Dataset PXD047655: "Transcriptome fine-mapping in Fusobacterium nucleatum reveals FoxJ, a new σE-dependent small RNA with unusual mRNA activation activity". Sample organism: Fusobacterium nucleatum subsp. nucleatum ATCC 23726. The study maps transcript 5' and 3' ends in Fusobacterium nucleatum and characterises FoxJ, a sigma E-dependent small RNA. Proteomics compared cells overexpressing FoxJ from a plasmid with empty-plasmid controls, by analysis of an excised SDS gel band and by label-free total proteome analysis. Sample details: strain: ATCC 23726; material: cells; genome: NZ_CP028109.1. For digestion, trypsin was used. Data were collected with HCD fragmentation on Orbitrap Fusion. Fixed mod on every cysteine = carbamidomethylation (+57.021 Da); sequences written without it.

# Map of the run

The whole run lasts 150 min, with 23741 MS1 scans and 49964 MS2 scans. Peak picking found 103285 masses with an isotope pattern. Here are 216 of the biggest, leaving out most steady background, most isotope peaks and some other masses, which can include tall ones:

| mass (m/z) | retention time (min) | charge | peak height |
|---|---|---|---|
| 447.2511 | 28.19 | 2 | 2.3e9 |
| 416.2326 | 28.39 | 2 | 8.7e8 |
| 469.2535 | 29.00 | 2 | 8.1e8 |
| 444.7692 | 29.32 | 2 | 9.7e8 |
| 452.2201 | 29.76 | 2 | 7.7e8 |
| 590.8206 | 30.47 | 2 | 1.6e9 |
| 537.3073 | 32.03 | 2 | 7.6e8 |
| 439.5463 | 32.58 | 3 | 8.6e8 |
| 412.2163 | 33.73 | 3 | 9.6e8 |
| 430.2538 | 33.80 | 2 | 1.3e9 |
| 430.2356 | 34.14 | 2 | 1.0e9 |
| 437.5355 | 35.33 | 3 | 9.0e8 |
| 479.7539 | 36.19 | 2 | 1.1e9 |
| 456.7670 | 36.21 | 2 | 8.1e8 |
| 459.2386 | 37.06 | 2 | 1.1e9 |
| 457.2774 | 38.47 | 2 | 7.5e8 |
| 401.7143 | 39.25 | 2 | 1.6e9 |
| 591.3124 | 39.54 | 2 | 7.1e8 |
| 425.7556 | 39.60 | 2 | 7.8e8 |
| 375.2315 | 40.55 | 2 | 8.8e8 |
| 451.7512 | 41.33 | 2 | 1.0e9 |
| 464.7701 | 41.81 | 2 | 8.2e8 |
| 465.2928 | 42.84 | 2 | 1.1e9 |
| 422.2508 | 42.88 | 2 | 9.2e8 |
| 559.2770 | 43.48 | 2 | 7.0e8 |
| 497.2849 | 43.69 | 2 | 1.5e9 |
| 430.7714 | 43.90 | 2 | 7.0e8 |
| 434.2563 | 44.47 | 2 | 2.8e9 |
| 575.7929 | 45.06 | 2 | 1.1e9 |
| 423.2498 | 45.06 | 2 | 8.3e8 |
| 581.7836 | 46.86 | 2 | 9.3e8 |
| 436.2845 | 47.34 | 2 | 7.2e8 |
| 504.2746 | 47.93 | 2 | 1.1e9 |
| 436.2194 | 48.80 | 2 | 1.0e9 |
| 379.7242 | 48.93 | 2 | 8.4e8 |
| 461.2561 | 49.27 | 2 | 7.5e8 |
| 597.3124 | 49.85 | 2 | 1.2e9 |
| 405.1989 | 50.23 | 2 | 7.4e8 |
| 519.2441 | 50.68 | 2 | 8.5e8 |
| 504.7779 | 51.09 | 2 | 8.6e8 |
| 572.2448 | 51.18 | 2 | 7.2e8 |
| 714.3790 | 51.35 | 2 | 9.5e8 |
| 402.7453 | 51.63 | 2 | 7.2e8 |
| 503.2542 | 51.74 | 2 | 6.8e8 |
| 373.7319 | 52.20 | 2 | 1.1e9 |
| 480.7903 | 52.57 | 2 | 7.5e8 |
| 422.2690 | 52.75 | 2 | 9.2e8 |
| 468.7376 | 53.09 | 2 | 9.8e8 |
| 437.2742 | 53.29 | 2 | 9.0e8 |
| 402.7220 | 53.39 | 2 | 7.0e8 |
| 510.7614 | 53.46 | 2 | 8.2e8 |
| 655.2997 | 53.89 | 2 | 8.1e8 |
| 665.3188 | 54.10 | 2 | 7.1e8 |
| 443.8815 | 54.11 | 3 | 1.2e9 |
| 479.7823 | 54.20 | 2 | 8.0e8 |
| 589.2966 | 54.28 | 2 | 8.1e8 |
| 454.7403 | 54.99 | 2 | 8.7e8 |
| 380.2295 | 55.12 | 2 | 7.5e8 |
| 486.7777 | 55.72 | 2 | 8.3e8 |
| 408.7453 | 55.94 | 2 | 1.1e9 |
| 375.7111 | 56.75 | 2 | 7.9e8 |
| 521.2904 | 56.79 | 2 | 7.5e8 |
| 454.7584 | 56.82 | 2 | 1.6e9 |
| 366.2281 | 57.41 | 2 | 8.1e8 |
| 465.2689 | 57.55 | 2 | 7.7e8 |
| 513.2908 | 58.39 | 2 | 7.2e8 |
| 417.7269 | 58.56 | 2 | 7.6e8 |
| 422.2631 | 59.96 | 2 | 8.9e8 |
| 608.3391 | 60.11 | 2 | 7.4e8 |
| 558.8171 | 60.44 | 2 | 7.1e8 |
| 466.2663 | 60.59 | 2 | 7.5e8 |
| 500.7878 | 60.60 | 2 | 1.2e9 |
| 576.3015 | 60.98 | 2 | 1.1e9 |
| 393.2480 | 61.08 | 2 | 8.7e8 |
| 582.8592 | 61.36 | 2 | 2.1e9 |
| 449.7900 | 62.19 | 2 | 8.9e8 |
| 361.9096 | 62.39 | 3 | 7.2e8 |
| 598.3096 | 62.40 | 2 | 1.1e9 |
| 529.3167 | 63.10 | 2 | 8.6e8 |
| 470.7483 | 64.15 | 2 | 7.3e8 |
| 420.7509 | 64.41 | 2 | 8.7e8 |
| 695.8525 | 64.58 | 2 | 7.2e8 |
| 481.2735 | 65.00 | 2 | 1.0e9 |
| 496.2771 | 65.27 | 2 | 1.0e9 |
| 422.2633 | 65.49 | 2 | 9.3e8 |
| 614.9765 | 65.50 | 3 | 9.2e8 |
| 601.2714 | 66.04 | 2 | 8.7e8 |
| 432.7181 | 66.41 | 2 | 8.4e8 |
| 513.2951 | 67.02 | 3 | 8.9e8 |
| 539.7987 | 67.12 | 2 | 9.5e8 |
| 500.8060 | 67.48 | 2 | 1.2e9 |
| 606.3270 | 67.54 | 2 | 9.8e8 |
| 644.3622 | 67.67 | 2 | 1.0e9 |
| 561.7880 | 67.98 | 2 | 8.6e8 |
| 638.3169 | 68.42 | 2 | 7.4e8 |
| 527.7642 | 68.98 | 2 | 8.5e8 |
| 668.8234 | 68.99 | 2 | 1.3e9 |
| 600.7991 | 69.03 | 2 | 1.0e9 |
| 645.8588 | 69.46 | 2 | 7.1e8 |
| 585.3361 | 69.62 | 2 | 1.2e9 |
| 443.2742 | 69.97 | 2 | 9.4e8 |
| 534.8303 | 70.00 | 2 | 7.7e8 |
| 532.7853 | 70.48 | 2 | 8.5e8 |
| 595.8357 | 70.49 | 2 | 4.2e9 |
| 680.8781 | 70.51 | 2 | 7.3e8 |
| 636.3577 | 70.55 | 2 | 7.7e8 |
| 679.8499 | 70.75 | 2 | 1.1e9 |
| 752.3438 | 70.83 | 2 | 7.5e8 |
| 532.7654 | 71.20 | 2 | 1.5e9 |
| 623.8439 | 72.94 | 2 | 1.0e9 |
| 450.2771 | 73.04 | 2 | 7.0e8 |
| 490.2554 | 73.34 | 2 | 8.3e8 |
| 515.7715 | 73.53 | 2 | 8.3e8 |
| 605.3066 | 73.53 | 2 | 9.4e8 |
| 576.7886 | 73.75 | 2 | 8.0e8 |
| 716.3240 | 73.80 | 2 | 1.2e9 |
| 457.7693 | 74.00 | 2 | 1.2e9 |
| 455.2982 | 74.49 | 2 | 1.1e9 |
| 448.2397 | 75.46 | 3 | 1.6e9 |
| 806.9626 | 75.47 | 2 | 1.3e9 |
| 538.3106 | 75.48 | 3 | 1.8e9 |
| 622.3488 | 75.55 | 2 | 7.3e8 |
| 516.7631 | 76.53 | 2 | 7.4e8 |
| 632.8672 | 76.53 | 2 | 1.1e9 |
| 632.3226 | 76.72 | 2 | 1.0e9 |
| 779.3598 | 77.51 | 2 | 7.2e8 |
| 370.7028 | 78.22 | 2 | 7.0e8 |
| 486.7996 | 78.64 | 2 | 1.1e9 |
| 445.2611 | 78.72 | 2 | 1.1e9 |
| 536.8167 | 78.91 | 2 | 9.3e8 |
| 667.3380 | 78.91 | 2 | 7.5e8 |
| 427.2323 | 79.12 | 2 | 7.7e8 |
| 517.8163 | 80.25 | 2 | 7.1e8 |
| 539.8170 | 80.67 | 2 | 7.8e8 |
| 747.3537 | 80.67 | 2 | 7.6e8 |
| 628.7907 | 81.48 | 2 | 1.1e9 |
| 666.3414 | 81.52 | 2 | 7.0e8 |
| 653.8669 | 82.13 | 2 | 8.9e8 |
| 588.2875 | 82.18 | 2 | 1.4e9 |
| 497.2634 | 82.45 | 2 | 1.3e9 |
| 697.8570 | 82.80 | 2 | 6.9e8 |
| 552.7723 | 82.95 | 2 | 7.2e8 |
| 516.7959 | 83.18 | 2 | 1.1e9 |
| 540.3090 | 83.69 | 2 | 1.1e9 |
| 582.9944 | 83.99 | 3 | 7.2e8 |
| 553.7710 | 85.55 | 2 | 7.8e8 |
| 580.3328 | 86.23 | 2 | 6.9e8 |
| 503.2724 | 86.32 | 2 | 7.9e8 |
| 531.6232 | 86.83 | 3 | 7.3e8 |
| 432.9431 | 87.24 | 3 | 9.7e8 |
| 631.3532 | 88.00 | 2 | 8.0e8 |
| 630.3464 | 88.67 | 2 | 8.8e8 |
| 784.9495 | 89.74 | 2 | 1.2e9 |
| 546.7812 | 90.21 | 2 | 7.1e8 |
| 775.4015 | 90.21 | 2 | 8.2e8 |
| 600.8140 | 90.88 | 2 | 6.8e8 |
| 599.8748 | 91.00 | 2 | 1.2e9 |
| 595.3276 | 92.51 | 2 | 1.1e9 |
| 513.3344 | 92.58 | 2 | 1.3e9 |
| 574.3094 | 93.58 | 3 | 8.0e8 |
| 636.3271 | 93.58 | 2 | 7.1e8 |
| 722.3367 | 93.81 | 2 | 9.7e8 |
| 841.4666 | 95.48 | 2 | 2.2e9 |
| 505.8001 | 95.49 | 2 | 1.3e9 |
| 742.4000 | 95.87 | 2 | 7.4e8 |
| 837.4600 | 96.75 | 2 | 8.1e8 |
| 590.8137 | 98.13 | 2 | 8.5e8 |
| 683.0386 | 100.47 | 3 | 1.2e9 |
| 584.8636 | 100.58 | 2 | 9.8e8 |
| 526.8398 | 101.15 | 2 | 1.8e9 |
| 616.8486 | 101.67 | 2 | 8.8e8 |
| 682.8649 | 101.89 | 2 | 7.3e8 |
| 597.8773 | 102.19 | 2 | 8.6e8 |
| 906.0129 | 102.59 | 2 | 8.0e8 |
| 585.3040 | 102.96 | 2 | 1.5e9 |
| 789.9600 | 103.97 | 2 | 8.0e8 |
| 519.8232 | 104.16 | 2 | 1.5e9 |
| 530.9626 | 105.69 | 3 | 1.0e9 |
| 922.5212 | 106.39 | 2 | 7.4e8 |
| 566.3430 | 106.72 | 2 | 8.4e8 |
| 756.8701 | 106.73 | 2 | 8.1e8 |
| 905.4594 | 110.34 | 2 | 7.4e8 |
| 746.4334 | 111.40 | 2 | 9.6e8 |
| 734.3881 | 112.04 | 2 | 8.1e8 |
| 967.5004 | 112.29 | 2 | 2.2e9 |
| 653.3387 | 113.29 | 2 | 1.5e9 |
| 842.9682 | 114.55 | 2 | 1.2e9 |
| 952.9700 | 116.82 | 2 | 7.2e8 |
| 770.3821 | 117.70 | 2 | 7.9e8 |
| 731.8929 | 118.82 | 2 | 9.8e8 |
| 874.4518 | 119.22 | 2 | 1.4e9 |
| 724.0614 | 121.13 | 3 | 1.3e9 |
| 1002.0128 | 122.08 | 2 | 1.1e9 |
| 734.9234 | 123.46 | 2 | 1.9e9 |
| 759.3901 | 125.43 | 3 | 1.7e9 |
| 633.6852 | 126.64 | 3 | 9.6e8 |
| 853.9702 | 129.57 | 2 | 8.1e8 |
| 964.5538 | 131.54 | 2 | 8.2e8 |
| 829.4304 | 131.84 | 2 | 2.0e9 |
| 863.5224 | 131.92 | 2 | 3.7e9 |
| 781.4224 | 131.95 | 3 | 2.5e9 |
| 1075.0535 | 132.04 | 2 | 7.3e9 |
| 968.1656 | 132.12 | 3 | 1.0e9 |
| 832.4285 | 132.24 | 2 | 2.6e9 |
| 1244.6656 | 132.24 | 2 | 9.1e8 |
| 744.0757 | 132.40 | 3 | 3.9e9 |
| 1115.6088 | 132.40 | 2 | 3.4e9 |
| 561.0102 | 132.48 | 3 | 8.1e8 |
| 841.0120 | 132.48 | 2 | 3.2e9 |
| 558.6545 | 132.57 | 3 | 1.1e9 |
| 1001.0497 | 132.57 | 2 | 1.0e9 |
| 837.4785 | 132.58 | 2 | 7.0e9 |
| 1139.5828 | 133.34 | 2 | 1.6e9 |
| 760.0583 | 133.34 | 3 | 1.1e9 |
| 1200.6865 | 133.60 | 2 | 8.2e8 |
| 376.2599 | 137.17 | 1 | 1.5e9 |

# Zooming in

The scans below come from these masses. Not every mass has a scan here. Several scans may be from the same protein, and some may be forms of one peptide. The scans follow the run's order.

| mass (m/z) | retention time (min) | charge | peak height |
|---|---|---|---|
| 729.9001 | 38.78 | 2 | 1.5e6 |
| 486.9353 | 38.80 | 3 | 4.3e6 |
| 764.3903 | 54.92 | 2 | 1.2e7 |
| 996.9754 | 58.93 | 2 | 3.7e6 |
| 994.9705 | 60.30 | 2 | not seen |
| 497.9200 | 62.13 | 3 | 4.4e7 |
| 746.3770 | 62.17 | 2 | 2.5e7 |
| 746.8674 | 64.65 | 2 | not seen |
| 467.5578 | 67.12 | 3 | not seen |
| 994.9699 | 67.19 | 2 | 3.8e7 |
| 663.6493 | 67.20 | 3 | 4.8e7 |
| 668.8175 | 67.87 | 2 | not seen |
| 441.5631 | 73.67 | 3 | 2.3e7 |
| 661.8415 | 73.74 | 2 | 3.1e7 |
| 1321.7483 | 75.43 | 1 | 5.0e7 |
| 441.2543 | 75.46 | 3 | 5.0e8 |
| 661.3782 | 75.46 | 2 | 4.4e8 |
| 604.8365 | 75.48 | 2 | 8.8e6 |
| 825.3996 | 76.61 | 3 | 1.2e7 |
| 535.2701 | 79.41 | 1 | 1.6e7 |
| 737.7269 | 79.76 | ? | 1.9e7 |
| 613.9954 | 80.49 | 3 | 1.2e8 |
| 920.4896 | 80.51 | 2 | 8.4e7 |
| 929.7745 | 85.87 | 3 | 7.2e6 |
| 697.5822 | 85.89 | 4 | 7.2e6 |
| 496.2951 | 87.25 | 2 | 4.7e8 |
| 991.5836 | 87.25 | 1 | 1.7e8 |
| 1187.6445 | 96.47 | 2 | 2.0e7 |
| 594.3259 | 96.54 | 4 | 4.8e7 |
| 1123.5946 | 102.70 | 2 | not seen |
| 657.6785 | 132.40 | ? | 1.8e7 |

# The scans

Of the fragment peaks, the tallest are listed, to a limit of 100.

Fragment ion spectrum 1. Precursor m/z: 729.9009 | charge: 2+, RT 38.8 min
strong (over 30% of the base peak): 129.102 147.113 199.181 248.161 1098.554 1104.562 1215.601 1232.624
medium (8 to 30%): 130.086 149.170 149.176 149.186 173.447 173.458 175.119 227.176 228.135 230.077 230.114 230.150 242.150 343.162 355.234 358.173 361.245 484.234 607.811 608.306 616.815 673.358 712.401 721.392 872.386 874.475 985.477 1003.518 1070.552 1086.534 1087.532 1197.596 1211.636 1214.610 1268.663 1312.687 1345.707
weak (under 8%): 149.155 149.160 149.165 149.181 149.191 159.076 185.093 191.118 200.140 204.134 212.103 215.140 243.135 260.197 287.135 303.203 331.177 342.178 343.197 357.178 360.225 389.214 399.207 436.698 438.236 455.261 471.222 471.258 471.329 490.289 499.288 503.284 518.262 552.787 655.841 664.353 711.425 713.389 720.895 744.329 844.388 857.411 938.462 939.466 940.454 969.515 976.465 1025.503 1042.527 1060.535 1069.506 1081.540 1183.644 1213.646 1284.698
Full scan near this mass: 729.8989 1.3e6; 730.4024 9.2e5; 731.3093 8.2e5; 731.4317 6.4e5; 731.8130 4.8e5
Fragment annotation:
y1	147.113
y2	248.161
y3	361.245
y4	490.289
y7	874.475
y8	1003.518
y9	1104.562
y9²⁺	552.787
y10	1232.624
y10²⁺	616.815
y11	1345.707
y11²⁺	673.358
b2	227.176
b3	355.234
b8	969.515
b9	1098.554
b10	1211.636
b11	1312.687
y1-H2O	129.102
y1-NH3	130.086
y2-H2O	230.150
y9-NH3	1087.532
y10-H2O	1214.610
y10-NH3	1215.601
y10-H2O²⁺	607.811
y10-NH3²⁺	608.306
y11-H2O²⁺	664.353
a2	199.181
a10	1183.644
a11	1284.698
precursor-H2O²⁺	720.895
precursor-NH3²⁺	721.392
internal-QT-H2O	212.103
internal-LT	215.140
internal-QT	230.114
internal-IQ	242.150
internal-EL	243.135
internal-IQT	343.197
internal-NEL	357.178
Peptide call: IIQTENRNELTK - secure
Source protein: DegT/DnrJ/EryC1/StrS aminotransferase family protein (degT, D5RFH1)

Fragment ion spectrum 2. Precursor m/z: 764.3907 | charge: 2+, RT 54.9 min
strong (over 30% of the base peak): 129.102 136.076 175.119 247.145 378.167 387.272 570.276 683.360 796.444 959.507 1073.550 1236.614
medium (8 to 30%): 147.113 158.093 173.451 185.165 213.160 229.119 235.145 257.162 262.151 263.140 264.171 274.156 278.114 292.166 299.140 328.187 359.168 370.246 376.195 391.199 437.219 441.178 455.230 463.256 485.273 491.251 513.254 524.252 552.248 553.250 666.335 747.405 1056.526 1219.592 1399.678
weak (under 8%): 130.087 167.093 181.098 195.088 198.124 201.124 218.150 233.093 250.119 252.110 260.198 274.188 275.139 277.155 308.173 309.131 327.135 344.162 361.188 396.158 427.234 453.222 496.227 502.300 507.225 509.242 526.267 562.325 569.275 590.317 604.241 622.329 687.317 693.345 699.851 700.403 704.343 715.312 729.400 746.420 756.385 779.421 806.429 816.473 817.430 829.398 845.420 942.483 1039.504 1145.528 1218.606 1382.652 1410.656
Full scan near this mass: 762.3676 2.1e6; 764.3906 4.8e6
Fragment annotation:
y1	175.119
y2	262.151
y3	376.195
y4	513.254
y5	570.276
y6	683.360
y7	796.444
y8	959.507
y9	1073.550
y10	1236.614
y11	1399.678
b2	292.166
b3	455.230
b4	569.275
b6	845.420
y1-NH3	158.093
y3-NH3	359.168
y4-NH3	496.227
y5-NH3	553.250
y6-NH3	666.335
y7-NH3	779.421
y8-NH3	942.483
y9-NH3	1056.526
y10-H2O	1218.606
y10-NH3	1219.592
y11-NH3	1382.652
b2-H2O	274.156
b2-NH3	275.139
b3-H2O	437.219
b4-NH3	552.248
b5-NH3	715.312
a2	264.171
a3	427.234
a6	817.430
internal-GH-CO	167.093
internal-GH	195.088
internal-YN-CO	250.119
internal-HN	252.110
internal-YL	277.155
internal-YN	278.114
internal-YY-CO	299.140
internal-IGH	308.173
internal-GHN	309.131
internal-YY	327.135
internal-NYL	391.199
internal-YYN	441.178
internal-YYNY	604.241
immonium Y	136.076
Peptide call: KYYNYLIGHNSR - secure
Source protein: DegT/DnrJ/EryC1/StrS aminotransferase family protein (degT, D5RFH1)

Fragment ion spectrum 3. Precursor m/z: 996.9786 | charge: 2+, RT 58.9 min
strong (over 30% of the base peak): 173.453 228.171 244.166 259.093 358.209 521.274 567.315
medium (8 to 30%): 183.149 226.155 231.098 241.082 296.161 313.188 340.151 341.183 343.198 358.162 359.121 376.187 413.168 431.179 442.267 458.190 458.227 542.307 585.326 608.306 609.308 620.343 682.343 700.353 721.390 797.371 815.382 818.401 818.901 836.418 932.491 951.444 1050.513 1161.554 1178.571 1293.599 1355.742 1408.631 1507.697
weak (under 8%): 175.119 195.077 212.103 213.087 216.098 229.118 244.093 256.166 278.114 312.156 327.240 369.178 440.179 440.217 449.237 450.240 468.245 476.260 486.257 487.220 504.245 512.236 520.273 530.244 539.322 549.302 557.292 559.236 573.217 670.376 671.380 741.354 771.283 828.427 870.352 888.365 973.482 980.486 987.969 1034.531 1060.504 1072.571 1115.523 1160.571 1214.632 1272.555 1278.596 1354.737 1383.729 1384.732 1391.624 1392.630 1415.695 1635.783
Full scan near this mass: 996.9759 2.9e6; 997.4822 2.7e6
Fragment annotation:
y2	244.166
y3	358.209
y4	521.274
y5	620.343
y6	721.390
y7	836.418
y8	951.444
y9	1050.513
y10	1178.571
y11	1293.599
y12	1408.631
y13	1507.697
y14	1635.783
y14²⁺	818.401
b2	259.093
b3	358.162
b4	486.257
b5	585.326
b6	700.353
b7	815.382
b11	1272.555
y2-H2O	226.155
y3-NH3	341.183
y4-NH3	504.245
y10-H2O	1160.571
y10-NH3	1161.554
b2-H2O	241.082
b3-H2O	340.151
b4-H2O	468.245
b5-H2O	567.315
b6-H2O	682.343
b7-H2O	797.371
a2	231.098
precursor-H2O²⁺	987.969
internal-NP	212.103
internal-N(deam)Q-CO	216.098
internal-VK	228.171
internal-EV	229.118
internal-N(deam)Q	244.093
internal-YN	278.114
internal-VKV	327.240
internal-KVD	343.198
internal-DN(deam)Q	359.121
internal-VDDT	431.179
internal-VKVD	442.267
internal-VDN(deam)Q	458.190
internal-KVDN(deam)	458.227
y14²⁺ isotope	818.901
Peptide call: EEVKVDN(deam)QVDDTVYNPK - secure
Source protein: DegT/DnrJ/EryC1/StrS aminotransferase family protein (degT, D5RFH1)

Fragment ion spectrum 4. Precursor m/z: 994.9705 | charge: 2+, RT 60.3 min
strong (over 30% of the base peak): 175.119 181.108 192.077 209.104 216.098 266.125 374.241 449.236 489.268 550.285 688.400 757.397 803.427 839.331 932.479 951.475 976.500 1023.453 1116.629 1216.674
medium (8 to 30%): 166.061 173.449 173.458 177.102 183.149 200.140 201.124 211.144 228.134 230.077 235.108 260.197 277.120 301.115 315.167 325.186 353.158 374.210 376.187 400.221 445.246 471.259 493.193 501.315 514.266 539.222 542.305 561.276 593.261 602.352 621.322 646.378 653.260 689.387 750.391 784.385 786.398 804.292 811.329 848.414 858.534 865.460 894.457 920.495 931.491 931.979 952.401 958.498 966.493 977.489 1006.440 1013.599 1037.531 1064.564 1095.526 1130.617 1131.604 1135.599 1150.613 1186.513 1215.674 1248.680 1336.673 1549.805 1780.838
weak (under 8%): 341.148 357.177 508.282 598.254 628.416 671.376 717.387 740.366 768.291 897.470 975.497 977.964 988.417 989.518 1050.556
Fragment annotation:
y2	260.197
y3	374.241
y4	489.268
y5	602.352
y6	689.387
y7	803.427
y8	966.493
y9	1037.531
y10	1150.613
y12	1336.673
y17	1780.838
b2	209.104
b3	266.125
b4	353.158
b6	539.222
b7	653.260
b9	839.331
b11	1023.453
b12	1186.513
y4-H2O	471.259
y6-H2O	671.376
y7-NH3	786.398
a2	181.108
a9	811.329
internal-GEN	301.115
internal-NSL	315.167
Peptide call: AHGSGENGEIAYNSLN(deam)NIK - secure
Source protein: DegT/DnrJ/EryC1/StrS aminotransferase family protein (degT, D5RFH1)

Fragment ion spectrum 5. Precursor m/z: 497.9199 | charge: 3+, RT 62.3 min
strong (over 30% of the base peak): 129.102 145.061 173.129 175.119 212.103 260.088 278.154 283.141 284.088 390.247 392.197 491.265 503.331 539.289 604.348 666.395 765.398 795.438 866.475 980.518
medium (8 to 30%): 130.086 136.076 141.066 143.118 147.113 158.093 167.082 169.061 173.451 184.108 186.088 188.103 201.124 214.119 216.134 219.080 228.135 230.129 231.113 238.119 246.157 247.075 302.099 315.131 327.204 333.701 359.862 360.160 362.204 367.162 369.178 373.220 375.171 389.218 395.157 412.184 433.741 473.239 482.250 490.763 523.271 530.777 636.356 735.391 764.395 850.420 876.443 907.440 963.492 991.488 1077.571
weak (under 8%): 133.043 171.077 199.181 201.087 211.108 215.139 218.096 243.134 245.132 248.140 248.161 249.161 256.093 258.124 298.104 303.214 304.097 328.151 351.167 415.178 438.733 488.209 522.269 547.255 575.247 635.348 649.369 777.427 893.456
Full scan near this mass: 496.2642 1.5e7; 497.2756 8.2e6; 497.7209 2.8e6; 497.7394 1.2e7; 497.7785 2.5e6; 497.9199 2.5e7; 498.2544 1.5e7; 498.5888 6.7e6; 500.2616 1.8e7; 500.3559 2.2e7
Fragment annotation:
y1	175.119
y2	303.214
y3	390.247
y4	503.331
y5	666.395
y5²⁺	333.701
y6	795.438
y7	866.475
y7²⁺	433.741
y8	980.518
y8²⁺	490.763
y9	1077.571
y9²⁺	539.289
b3	302.099
y1-NH3	158.093
y3-NH3	373.220
y5-NH3	649.369
y6-H2O	777.427
y6-H2O²⁺	389.218
y8-NH3	963.492
y8-NH3²⁺	482.250
y9-NH3²⁺	530.777
b2-H2O	169.061
b3-H2O	284.088
internal-PNA	283.141
internal-NAE	315.131
internal-PNAE	412.184
internal-PNAEY	575.247
immonium Y	136.076
Peptide call: EGDLPNAEYLSKR - secure
Source protein: DegT/DnrJ/EryC1/StrS aminotransferase family protein (degT, D5RFH1)
Looks chimeric with: SGDMLVNMK, charge 2, m/z 497.74; its peaks: b2 145.061, y1 147.113, b3 260.088, y2 278.154, y3 392.197, y4 491.265, y5 604.348, y6 735.391, y7 850.420, y8 907.440

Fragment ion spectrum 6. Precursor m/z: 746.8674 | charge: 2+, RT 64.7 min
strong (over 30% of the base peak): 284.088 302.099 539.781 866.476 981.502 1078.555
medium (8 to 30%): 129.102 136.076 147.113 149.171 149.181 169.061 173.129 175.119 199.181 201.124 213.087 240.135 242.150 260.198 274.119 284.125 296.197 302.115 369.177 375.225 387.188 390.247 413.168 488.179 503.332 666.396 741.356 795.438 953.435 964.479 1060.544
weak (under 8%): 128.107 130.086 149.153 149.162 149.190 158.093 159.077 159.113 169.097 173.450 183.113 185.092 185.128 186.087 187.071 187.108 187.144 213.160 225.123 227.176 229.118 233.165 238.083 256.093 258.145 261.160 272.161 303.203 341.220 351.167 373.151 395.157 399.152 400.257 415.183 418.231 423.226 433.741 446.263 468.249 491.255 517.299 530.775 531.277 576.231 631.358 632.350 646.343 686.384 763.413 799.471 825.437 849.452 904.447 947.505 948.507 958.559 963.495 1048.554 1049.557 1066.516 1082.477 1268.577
Against scan 5, this peptide measures about 0.98 Da heavier. Recurring here: scan 5's b3, y1, y3, y4, y5, y6, y7 and y7²⁺. Shifted by that mass, divided by the ion's charge: scan 5's y8 to 981.502, y8²⁺ to 491.255, y9 to 1078.555, y9²⁺ to 539.781.
Fragment annotation:
y1	175.119
y3	390.247
y4	503.332
y5	666.396
y6	795.438
y7	866.476
y7²⁺	433.741
y8	981.502
y8²⁺	491.255
y9	1078.555
y9²⁺	539.781
b2	187.071
b3	302.099
b4	415.183
y1-NH3	158.093
y7-NH3	849.452
y8-H2O	963.495
y8-NH3	964.479
y9-H2O	1060.544
y9-H2O²⁺	530.775
b2-H2O	169.061
b3-H2O	284.088
a2	159.077
a4	387.188
internal-LS-CO	173.129
internal-LS-H2O	183.113
internal-PN(deam)-CO	185.092
internal-LS	201.124
internal-PN(deam)	213.087
internal-DL	229.118
internal-PN(deam)A	284.125
internal-PN(deam)AE	413.168
internal-PN(deam)AEY	576.231
immonium Y	136.076
y9-H2O²⁺ isotope	531.277
Peptide call: EGDLPN(deam)AEYLSKR - secure
Source protein: DegT/DnrJ/EryC1/StrS aminotransferase family protein (degT, D5RFH1)

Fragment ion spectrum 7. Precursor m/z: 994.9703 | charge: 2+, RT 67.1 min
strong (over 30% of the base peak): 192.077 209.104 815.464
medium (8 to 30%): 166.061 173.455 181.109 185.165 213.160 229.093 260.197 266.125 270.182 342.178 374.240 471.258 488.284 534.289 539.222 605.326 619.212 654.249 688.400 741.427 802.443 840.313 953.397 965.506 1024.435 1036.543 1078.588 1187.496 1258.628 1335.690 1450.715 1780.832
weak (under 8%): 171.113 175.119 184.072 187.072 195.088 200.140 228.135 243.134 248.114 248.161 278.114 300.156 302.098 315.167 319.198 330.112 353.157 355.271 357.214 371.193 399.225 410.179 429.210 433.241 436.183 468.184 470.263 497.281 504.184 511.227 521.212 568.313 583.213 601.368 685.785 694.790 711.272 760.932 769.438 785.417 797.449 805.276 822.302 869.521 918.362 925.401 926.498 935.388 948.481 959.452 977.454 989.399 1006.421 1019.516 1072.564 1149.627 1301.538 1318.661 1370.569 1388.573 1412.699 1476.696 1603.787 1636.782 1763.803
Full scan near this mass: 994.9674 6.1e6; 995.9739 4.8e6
The same precursor as scan 4, but 7 min later. A modification may sit on another residue here, which would move the fragments between the two sites. Recurring here: scan 4's b2, b3, b4, b6, y2, y3 and y17.
Fragment annotation:
y2	260.197
y3	374.240
y4	488.284
y5	601.368
y6	688.400
y7	802.443
y8	965.506
y9	1036.543
y10	1149.627
y12	1335.690
y13	1450.715
y15	1636.782
y17	1780.832
y18²⁺	959.452
b2	209.104
b3	266.125
b4	353.157
b5	410.179
b6	539.222
b7	654.249
b8	711.272
b9	840.313
b10	953.397
b11	1024.435
b12	1187.496
b13	1301.538
b14	1388.573
b14²⁺	694.790
y3-NH3	357.214
y4-NH3	471.258
y7-NH3	785.417
y8-NH3	948.481
y9-NH3	1019.516
y12-NH3	1318.661
y17-NH3	1763.803
b3-H2O	248.114
b6-H2O	521.212
b9-H2O	822.302
b10-H2O	935.388
b11-H2O	1006.421
b14-H2O	1370.569
b14-H2O²⁺	685.785
a2	181.109
a6	511.227
a10	925.401
internal-GE	187.072
internal-HG	195.088
internal-LN-CO	200.140
internal-LN	228.135
internal-NN	229.093
internal-EI	243.134
internal-YN	278.114
internal-GEI	300.156
internal-GEN(deam)	302.098
internal-NSL	315.167
internal-LNN	342.178
internal-GEIA	371.193
internal-NSLN	429.210
internal-AYNS	436.183
Peptide call: AHGSGEN(deam)GEIAYNSLNNIK - secure
Source protein: DegT/DnrJ/EryC1/StrS aminotransferase family protein (degT, D5RFH1)

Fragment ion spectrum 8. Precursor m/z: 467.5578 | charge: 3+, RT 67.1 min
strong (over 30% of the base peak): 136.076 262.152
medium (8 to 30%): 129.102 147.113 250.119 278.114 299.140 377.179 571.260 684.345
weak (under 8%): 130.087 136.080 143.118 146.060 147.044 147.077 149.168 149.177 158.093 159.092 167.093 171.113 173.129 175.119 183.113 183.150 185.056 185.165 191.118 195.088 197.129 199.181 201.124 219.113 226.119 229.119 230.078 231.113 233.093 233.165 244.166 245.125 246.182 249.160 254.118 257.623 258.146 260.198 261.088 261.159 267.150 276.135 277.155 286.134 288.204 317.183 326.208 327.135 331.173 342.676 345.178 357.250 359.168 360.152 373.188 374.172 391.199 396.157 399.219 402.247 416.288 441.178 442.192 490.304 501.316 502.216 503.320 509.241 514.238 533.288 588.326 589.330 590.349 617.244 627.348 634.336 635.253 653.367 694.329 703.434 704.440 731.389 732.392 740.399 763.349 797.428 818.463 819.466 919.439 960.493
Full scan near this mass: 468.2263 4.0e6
Fragment annotation:
y1	175.119
y2	262.152
y3	377.179
y4	514.238
y4²⁺	257.623
y5	571.260
y5²⁺	286.134
y6	684.345
y6²⁺	342.676
y7	797.428
y7²⁺	399.219
y8	960.493
b2	327.135
b3	441.178
y1-NH3	158.093
y2-NH3	245.125
y3-H2O	359.168
y3-NH3	360.152
a2	299.140
internal-IG-CO	143.118
internal-GH-CO	167.093
internal-IG	171.113
internal-GH	195.088
internal-YL-CO	249.160
internal-YN-CO	250.119
internal-YL	277.155
internal-YN	278.114
internal-NYL	391.199
immonium Y	136.076
Peptide call: YYNYLIGHN(deam)SR - secure
Source protein: DegT/DnrJ/EryC1/StrS aminotransferase family protein (degT, D5RFH1)

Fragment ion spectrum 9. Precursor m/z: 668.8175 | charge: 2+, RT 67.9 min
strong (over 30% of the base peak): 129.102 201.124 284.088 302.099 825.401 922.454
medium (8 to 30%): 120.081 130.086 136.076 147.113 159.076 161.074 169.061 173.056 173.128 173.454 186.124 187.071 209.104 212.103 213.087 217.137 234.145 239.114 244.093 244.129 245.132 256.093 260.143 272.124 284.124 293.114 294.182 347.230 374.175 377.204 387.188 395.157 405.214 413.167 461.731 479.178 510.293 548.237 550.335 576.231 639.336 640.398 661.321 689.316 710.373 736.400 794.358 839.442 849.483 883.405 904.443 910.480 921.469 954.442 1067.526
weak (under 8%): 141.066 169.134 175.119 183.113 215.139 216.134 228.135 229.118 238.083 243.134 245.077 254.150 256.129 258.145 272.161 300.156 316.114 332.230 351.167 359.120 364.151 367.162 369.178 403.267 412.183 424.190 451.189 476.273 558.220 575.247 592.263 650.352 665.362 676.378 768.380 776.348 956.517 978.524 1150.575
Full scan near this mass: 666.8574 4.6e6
Compared with scan 6, the neutral mass is about 156.10 Da lighter. Shared peaks include that scan's b2 and b3. Shifted by that mass: that scan's y3 to 234.145 (y2 here), y4 to 347.230 (y3 here), y5 to 510.293 (y4 here), y6 to 639.336 (y5 here), y7 to 710.373 (y6 here).
Fragment annotation:
y1	147.113
y2	234.145
y3	347.230
y4	510.293
y5	639.336
y6	710.373
y7	825.401
y8	922.454
y8²⁺	461.731
y10	1150.575
b2	187.071
b3	302.099
y1-H2O	129.102
y1-NH3	130.086
y2-H2O	216.134
y8-H2O	904.443
b2-H2O	169.061
b3-H2O	284.088
a2	159.076
internal-GD	173.056
internal-LS-CO	173.128
internal-LS-H2O	183.113
internal-LS	201.124
internal-PN(deam)	213.087
internal-DL	229.118
internal-PN(deam)A	284.124
internal-EY	293.114
internal-N(deam)AE	316.114
internal-AEY	364.151
internal-PN(deam)AE	413.167
internal-N(deam)AEY	479.178
internal-PN(deam)AEY	576.231
internal-PN(deam)AEYL	689.316
immonium Y	136.076
Peptide call: EGDLPN(deam)AEYLSK - secure
Source protein: DegT/DnrJ/EryC1/StrS aminotransferase family protein (degT, D5RFH1)

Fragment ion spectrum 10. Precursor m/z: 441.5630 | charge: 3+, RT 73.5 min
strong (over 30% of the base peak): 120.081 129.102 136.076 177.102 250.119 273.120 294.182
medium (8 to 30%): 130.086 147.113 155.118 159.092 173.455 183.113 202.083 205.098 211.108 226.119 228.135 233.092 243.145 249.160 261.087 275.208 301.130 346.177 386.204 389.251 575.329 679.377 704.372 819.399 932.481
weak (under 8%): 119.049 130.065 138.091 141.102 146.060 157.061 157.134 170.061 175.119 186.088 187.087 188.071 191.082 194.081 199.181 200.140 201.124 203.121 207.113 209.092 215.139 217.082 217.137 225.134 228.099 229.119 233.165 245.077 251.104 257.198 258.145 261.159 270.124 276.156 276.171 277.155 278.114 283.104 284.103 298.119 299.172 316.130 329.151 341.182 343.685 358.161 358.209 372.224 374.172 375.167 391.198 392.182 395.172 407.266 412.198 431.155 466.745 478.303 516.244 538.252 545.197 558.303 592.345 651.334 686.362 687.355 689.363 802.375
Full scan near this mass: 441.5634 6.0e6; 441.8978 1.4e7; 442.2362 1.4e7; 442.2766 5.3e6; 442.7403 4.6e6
Fragment annotation:
y1	147.113
y2	275.208
y3	389.251
y4	575.329
y5	704.372
y6	819.399
y7	932.481
y7²⁺	466.745
b2	228.135
b3	391.198
y1-H2O	129.102
y1-NH3	130.086
y2-H2O	257.198
y3-NH3	372.224
y4-NH3	558.303
y5-H2O	686.362
y5-H2O²⁺	343.685
y6-NH3	802.375
b2-NH3	211.108
b3-NH3	374.172
a2	200.140
internal-LDE	358.161
internal-YLD	392.182
internal-DEW	431.155
internal-DEWN	545.197
immonium Y	136.076
immonium W	159.092
Peptide call: LNYLDEWNKK - secure
Source protein: DegT/DnrJ/EryC1/StrS aminotransferase family protein (degT, D5RFH1)

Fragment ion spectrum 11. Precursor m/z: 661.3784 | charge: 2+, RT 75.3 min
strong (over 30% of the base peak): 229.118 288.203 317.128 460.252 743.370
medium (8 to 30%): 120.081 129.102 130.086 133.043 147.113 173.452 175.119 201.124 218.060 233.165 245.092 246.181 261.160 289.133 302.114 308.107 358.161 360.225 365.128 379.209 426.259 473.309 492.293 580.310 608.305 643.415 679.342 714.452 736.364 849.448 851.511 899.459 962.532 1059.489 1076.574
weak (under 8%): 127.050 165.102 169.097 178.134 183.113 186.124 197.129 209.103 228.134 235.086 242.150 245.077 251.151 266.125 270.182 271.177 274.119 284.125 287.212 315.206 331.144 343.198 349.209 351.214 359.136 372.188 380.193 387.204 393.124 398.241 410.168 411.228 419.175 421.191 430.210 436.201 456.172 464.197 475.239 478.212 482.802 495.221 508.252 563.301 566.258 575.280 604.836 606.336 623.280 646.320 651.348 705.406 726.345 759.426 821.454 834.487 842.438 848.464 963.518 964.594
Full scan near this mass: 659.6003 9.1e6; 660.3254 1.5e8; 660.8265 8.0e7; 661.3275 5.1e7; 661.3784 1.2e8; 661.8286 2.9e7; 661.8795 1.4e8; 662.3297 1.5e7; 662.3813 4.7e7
Fragment annotation:
y1	147.113
y2	246.181
y3	360.225
y4	473.309
y6	643.415
y7	714.452
y8	851.511
y8²⁺	426.259
y9	964.594
y9²⁺	482.802
y11²⁺	604.836
b2	229.118
b3	358.161
b5	608.305
b6	679.342
b7	736.364
b8	849.448
b9	962.532
b10	1076.574
y1-H2O	129.102
y1-NH3	130.086
y3-NH3	343.198
y8-NH3	834.487
a2	201.124
a5	580.310
a6	651.348
a8	821.454
internal-AGI	242.150
internal-HAG	266.125
internal-LHAG	379.209
internal-ELH	380.193
internal-GILN	398.241
internal-DELH	495.221
Peptide call: LDELHAGILNVK - secure
Source protein: DegT/DnrJ/EryC1/StrS aminotransferase family protein (degT, D5RFH1)
Looks chimeric with: LFCGVPADGDLR, charge 2, m/z 660.33; its peaks: y1 175.119, b2 261.160, y2 288.203, b3 421.191, y4 460.252, b4 478.212, y5 575.280, y6 646.320, y7 743.370, y8 842.438, y9 899.459, y10 1059.489

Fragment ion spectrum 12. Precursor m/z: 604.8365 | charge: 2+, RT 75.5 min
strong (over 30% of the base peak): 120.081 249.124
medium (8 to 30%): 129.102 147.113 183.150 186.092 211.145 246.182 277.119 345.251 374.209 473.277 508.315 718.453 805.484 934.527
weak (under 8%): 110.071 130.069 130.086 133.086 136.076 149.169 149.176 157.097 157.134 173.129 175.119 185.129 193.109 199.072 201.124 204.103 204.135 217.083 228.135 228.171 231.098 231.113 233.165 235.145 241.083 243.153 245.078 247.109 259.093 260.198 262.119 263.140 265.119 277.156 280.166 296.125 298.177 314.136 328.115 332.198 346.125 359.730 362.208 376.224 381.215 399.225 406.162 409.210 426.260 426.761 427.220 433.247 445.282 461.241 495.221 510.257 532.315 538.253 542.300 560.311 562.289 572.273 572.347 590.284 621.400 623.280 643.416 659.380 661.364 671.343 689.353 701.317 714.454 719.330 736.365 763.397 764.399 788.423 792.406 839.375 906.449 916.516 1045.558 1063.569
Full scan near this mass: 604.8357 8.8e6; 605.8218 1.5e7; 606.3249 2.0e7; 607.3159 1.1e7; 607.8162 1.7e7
Relative to scan 11, this peptide measures about 113.08 Da lighter. Recurring here: scan 11's y1, y2, y6, y7 and y8²⁺. Moved by the same mass: that scan's b3 to 245.078 (b2 here), b5 to 495.221 (b4 here), b7 to 623.280 (b6 here), b8 to 736.365 (b7 here).
Fragment annotation:
y1	147.113
y2	246.182
y6	643.416
y7	714.454
y8²⁺	426.260
b2	245.078
b4	495.221
b6	623.280
b7	736.365
y1-H2O	129.102
y1-NH3	130.086
y2-H2O	228.171
a2	217.083
immonium H	110.071
Peptide call: DELHAGILNVK - probable
Source protein: DegT/DnrJ/EryC1/StrS aminotransferase family protein (degT, D5RFH1)

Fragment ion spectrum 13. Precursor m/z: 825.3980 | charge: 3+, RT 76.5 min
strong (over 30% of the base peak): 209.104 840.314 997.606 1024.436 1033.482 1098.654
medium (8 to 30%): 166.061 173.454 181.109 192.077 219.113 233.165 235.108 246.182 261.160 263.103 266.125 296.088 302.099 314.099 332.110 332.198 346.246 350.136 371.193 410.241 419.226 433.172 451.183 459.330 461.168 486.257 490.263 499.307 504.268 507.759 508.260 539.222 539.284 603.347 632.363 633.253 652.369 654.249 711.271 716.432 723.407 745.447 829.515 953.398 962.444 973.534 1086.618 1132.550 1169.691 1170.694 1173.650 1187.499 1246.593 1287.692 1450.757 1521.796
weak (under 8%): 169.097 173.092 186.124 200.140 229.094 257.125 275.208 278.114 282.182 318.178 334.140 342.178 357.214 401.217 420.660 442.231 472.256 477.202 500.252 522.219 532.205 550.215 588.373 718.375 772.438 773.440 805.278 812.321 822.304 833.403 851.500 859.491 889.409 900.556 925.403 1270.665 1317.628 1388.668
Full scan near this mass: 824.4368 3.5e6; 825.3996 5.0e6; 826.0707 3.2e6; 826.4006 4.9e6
Compared with scan 4, the neutral mass is about 485.25 Da heavier. Recurring here: scan 4's b2, b3 and b6. Moved by the same mass: scan 4's y2 to 745.447 (y6 here), y3 to 859.491 (y7 here).
Fragment annotation:
y2	246.182
y4	504.268
y5	632.363
y6	745.447
y7	859.491
y8	973.534
y9	1086.618
y10	1173.650
y11	1287.692
y12	1450.757
y13	1521.796
b2	209.104
b3	266.125
b6	539.222
b7	654.249
b8	711.271
b9	840.314
b9²⁺	420.660
b10	953.398
b10²⁺	477.202
b11	1024.436
b12	1187.499
y3-H2O	357.214
y4-H2O	486.257
y11-NH3	1270.665
b9-H2O	822.304
a2	181.109
a9	812.321
a10	925.403
internal-GEN(deam)	302.099
internal-LNN	342.178
internal-GEIA	371.193
Peptide call: AHGSGEN(deam)GEIAYNSLNNIKEEVK - secure
Source protein: DegT/DnrJ/EryC1/StrS aminotransferase family protein (degT, D5RFH1)

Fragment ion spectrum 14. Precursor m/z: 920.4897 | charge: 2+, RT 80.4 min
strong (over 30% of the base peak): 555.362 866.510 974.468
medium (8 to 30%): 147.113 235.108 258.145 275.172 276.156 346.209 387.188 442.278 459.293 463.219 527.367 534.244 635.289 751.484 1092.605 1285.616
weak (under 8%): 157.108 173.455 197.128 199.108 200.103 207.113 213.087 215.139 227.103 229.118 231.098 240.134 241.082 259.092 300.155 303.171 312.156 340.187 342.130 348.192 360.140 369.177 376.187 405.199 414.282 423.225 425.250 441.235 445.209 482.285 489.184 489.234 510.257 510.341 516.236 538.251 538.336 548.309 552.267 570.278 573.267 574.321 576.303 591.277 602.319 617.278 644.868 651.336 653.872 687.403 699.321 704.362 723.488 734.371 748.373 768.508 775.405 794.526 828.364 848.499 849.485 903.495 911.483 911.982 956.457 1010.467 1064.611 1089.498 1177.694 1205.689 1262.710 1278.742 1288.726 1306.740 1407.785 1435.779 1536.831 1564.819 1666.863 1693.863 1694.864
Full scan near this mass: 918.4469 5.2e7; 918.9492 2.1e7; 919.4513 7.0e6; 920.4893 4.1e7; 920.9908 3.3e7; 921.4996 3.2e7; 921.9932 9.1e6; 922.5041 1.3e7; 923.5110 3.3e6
Fragment annotation:
y1	147.113
y2	276.156
y3	405.199
y4	534.244
y5	635.289
y6	748.373
y8	974.468
y9	1089.498
y11	1285.616
b4	442.278
b5	555.362
b7	751.484
b8	866.510
b9²⁺	482.285
b10	1092.605
b11	1205.689
b12	1306.740
b12²⁺	653.872
b13	1435.779
b14	1564.819
b15	1693.863
y2-H2O	258.145
y3-H2O	387.188
y5-H2O	617.278
y8-H2O	956.457
b4-NH3	425.250
b5-NH3	538.336
b8-H2O	848.499
b8-NH3	849.485
b12-H2O	1288.726
b12-H2O²⁺	644.868
a4	414.282
a5	527.367
a7	723.488
a10	1064.611
a11	1177.694
a12	1278.742
a13	1407.785
a14	1536.831
precursor-H2O²⁺	911.483
precursor-NH3²⁺	911.982
internal-PV	197.128
internal-PE-CO	199.108
internal-DP	213.087
internal-TL	215.139
internal-PE	227.103
internal-TE	231.098
internal-EE-H2O	241.082
internal-EE	259.092
internal-PVD	312.156
internal-PEL	340.187
internal-DPE	342.130
internal-TEE	360.140
internal-PELT	441.235
internal-TEEE	489.184
internal-PVDPE	538.251
internal-PELTE	570.278
internal-PVDPEL	651.336
internal-PELTEE	699.321
b15 isotope	1694.864
Peptide call: RTLAIPVDPELTEEEK - secure
Source protein: DegT/DnrJ/EryC1/StrS aminotransferase family protein (degT, D5RFH1)

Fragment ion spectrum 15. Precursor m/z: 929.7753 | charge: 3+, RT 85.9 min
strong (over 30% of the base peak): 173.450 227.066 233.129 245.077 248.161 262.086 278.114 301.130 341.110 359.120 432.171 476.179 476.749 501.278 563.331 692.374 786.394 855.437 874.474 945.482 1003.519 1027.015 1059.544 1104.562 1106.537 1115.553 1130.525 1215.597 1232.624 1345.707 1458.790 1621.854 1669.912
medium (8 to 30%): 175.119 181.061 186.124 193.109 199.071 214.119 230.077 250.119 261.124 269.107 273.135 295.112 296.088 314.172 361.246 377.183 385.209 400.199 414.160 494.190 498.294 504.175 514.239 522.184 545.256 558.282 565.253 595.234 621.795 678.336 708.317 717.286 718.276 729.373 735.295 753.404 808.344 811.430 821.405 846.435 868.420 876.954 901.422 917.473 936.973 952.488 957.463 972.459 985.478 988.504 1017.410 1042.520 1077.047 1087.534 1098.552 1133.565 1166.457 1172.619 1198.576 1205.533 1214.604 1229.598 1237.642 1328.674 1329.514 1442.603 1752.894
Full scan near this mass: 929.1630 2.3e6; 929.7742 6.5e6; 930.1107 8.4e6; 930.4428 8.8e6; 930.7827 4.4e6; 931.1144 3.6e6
Against scan 1, the neutral mass is about 1328.52 Da heavier. Recurring here: scan 1's y2, y3, y7, y8, y9, y10 and y11.
Fragment annotation:
y2	248.161
y3	361.246
y7	874.474
y8	1003.519
y9	1104.562
y10	1232.624
y11	1345.707
y12	1458.790
y13	1621.854
y13²⁺	811.430
y14	1752.894
y14²⁺	876.954
y15²⁺	945.482
y16²⁺	1027.015
y18²⁺	1133.565
b2	245.077
b3	359.120
b4	522.184
b6	735.295
b9	1166.457
b10	1329.514
b11	1442.603
y9-NH3	1087.534
y10-H2O	1214.604
y10-NH3	1215.597
y11-NH3	1328.674
y15-NH3²⁺	936.973
b2-H2O	227.066
b3-H2O	341.110
b4-H2O	504.175
b6-H2O	717.286
b8-H2O	1017.410
b19-NH3²⁺	1205.533
a4	494.190
internal-YNV	377.183
internal-VYH	400.199
internal-YHM	432.171
internal-NVYH	514.239
internal-HMYI	545.256
internal-YHMY	595.234
Peptide call: EDNYNVYHMYIIQTENRNELTK - secure
Source protein: DegT/DnrJ/EryC1/StrS aminotransferase family protein (degT, D5RFH1)

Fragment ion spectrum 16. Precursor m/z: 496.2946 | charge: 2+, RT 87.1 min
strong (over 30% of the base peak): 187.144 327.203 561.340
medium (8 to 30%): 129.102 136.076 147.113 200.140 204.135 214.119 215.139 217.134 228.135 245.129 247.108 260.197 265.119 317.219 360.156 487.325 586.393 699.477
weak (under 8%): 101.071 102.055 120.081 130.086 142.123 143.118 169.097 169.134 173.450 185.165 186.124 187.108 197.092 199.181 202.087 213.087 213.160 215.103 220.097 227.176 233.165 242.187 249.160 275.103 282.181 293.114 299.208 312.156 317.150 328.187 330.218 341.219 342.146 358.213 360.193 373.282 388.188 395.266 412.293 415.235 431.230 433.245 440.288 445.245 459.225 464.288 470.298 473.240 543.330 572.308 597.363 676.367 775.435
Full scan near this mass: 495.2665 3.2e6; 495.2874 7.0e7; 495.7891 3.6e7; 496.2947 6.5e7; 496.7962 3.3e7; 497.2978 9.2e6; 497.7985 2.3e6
Fragment annotation:
y1	147.113
y2	260.197
y3	373.282
y4	487.325
y5	586.393
y6	699.477
b2	293.114
y1-H2O	129.102
y1-NH3	130.086
y2-H2O	242.187
y4-NH3	470.298
b2-H2O	275.103
b3-H2O	388.188
a1	102.055
a2	265.119
internal-IVN	327.203
internal-NIL	341.219
internal-IVNI	440.288
immonium Y	136.076
Peptide call: EYIVNILK - secure
Source protein: DegT/DnrJ/EryC1/StrS aminotransferase family protein (degT, D5RFH1)
Looks chimeric with: TLVDPFIGK, charge 2, m/z 495.29; its peaks: y2 204.135, b2 215.139, y3 317.219, y4 464.288, y5 561.340, y6 676.367, y7 775.435

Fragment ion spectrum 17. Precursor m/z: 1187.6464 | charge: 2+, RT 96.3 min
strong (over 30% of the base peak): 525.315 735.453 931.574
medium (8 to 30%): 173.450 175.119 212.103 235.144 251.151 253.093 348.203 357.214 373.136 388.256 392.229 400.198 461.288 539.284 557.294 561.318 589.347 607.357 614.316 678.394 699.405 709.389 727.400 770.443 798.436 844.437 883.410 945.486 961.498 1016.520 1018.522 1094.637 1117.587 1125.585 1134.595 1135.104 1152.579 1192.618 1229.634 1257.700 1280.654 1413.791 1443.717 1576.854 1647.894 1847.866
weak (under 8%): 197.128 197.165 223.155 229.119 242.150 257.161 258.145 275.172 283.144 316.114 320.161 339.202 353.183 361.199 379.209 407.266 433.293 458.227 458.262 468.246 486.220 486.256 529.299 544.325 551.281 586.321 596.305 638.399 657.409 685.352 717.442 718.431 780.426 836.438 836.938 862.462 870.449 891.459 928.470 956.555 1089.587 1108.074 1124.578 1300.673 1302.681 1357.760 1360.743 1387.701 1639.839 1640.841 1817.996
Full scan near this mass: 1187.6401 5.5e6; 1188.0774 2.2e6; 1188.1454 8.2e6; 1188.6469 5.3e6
Fragment annotation:
y2	275.172
y3	388.256
y4	525.315
y5	638.399
y6	735.453
y8	931.574
y9	1094.637
y10	1257.700
y12	1413.791
y13	1576.854
y14	1647.894
y16	1817.996
b3	357.214
b4	486.256
b5	557.294
b6	614.316
b7	727.400
b8	798.436
b9	961.498
b10	1018.522
b11	1117.587
b12	1280.654
b13	1443.717
b15	1639.839
y2-H2O	257.161
y2-NH3	258.145
y6-NH3	718.431
b3-H2O	339.202
b4-H2O	468.246
b5-H2O	539.284
b6-H2O	596.305
b7-H2O	709.389
b8-H2O	780.426
a4	458.262
a5	529.299
a6	586.321
a7	699.405
a8	770.443
internal-PV	197.128
internal-LH-CO	223.155
internal-LD	229.119
internal-LQ	242.150
internal-LH	251.151
internal-DEA	316.114
internal-YGV	320.161
internal-PLH	348.203
internal-DEAG	373.136
internal-HLQ	379.209
internal-PVPL	407.266
internal-PLHL	461.288
internal-PVPLH	544.325
internal-PLHLQ	589.347
internal-PVPLHL	657.409
b15 isotope	1640.841
Peptide call: KLDEAGIAYGVYYPVPLHLQK - secure
Source protein: DegT/DnrJ/EryC1/StrS aminotransferase family protein (degT, D5RFH1)

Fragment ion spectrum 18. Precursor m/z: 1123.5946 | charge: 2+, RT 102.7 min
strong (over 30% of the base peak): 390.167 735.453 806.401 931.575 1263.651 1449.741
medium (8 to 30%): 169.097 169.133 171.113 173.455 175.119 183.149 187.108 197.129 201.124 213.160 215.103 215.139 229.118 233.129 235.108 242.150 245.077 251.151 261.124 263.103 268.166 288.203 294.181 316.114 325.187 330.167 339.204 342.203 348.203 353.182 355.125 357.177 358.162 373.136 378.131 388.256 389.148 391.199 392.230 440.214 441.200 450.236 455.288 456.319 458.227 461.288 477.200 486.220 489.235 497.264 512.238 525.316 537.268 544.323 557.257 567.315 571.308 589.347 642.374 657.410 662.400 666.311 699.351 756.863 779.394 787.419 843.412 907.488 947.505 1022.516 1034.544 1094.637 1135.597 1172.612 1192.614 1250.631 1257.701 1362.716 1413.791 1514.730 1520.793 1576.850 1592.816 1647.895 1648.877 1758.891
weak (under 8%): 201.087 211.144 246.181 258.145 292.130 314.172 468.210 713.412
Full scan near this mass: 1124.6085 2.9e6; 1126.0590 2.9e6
Compared with scan 17, the neutral mass is about 128.10 Da lighter. Shared peaks include that scan's y4, y6, y8, y9, y10, y12, y13 and y14. Shifted by that mass: scan 17's b4 to 358.162 (b3 here), b6 to 486.220 (b5 here).
Fragment annotation:
y3	388.256
y4	525.316
y6	735.453
y8	931.575
y9	1094.637
y10	1257.701
y12	1413.791
y13	1576.850
y14	1647.895
b2	229.118
b3	358.162
b5	486.220
y2-NH3	258.145
b5-H2O	468.210
a2	201.124
a3	330.167
a5	458.227
internal-AGI	242.150
internal-AYG	292.130
internal-PVP	294.181
internal-DEA	316.114
internal-PLH	348.203
internal-DEAG	373.136
internal-AYGV	391.199
internal-PLHL	461.288
internal-PVPLH	544.323
internal-PLHLQ	589.347
internal-PVPLHL	657.410
Peptide call: LDEAGIAYGVYYPVPLHLQK - secure
Source protein: DegT/DnrJ/EryC1/StrS aminotransferase family protein (degT, D5RFH1)
Looks chimeric with: VCEPLGAASVAGTSYAAPWIAR, charge 2, m/z 1124.06; its peaks: y1 175.119, b3 389.148, y5 642.374, y6 713.412, y9 1034.544, y10 1135.597, y11 1192.614, y12 1263.651, y13 1362.716, y15 1520.793

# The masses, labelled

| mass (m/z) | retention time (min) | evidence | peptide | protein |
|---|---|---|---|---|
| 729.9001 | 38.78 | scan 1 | IIQTENRNELTK | degT |
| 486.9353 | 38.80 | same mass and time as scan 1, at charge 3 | IIQTENRNELTK | degT |
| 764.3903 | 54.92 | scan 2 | KYYNYLIGHNSR | degT |
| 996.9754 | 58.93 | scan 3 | EEVKVDN(deam)QVDDTVYNPK | degT |
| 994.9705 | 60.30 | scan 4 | AHGSGENGEIAYNSLN(deam)NIK | degT |
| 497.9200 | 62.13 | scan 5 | EGDLPNAEYLSKR | degT |
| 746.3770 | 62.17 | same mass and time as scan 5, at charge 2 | EGDLPNAEYLSKR | degT |
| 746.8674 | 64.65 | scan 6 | EGDLPN(deam)AEYLSKR | degT |
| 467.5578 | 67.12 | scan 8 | YYNYLIGHN(deam)SR | degT |
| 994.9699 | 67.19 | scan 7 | AHGSGEN(deam)GEIAYNSLNNIK | degT |
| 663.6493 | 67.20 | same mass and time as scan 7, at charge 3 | AHGSGEN(deam)GEIAYNSLNNIK | degT |
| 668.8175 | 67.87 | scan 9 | EGDLPN(deam)AEYLSK | degT |
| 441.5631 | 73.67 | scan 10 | LNYLDEWNKK | degT |
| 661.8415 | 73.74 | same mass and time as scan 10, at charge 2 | LNYLDEWNKK | degT |
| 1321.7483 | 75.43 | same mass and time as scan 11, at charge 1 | LDELHAGILNVK | degT |
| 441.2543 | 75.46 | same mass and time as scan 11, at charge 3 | LDELHAGILNVK | degT |
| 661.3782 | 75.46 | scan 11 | LDELHAGILNVK | degT |
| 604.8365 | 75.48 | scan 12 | DELHAGILNVK | degT |
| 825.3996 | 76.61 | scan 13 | AHGSGEN(deam)GEIAYNSLNNIKEEVK | degT |
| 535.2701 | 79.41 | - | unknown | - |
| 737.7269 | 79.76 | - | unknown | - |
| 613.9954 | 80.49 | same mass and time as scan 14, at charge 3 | RTLAIPVDPELTEEEK | degT |
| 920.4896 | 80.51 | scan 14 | RTLAIPVDPELTEEEK | degT |
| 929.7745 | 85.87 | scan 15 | EDNYNVYHMYIIQTENRNELTK | degT |
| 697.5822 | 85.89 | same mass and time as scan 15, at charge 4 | EDNYNVYHMYIIQTENRNELTK | degT |
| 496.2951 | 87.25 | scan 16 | EYIVNILK | degT |
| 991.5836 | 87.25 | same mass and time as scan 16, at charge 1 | EYIVNILK | degT |
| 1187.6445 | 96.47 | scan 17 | KLDEAGIAYGVYYPVPLHLQK | degT |
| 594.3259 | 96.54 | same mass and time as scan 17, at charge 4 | KLDEAGIAYGVYYPVPLHLQK | degT |
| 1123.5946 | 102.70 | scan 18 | LDEAGIAYGVYYPVPLHLQK | degT |
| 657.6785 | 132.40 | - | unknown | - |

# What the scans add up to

- Scans 1, 2, 3, 4, 5, 6, 7, 8, 9, 10, 11, 12, 13, 14, 15, 16, 17 and 18: 16 peptides of DegT/DnrJ/EryC1/StrS aminotransferase family protein (degT, D5RFH1). These scans cover residues 220-289, 313-355 and 364-399 of its 402 residues.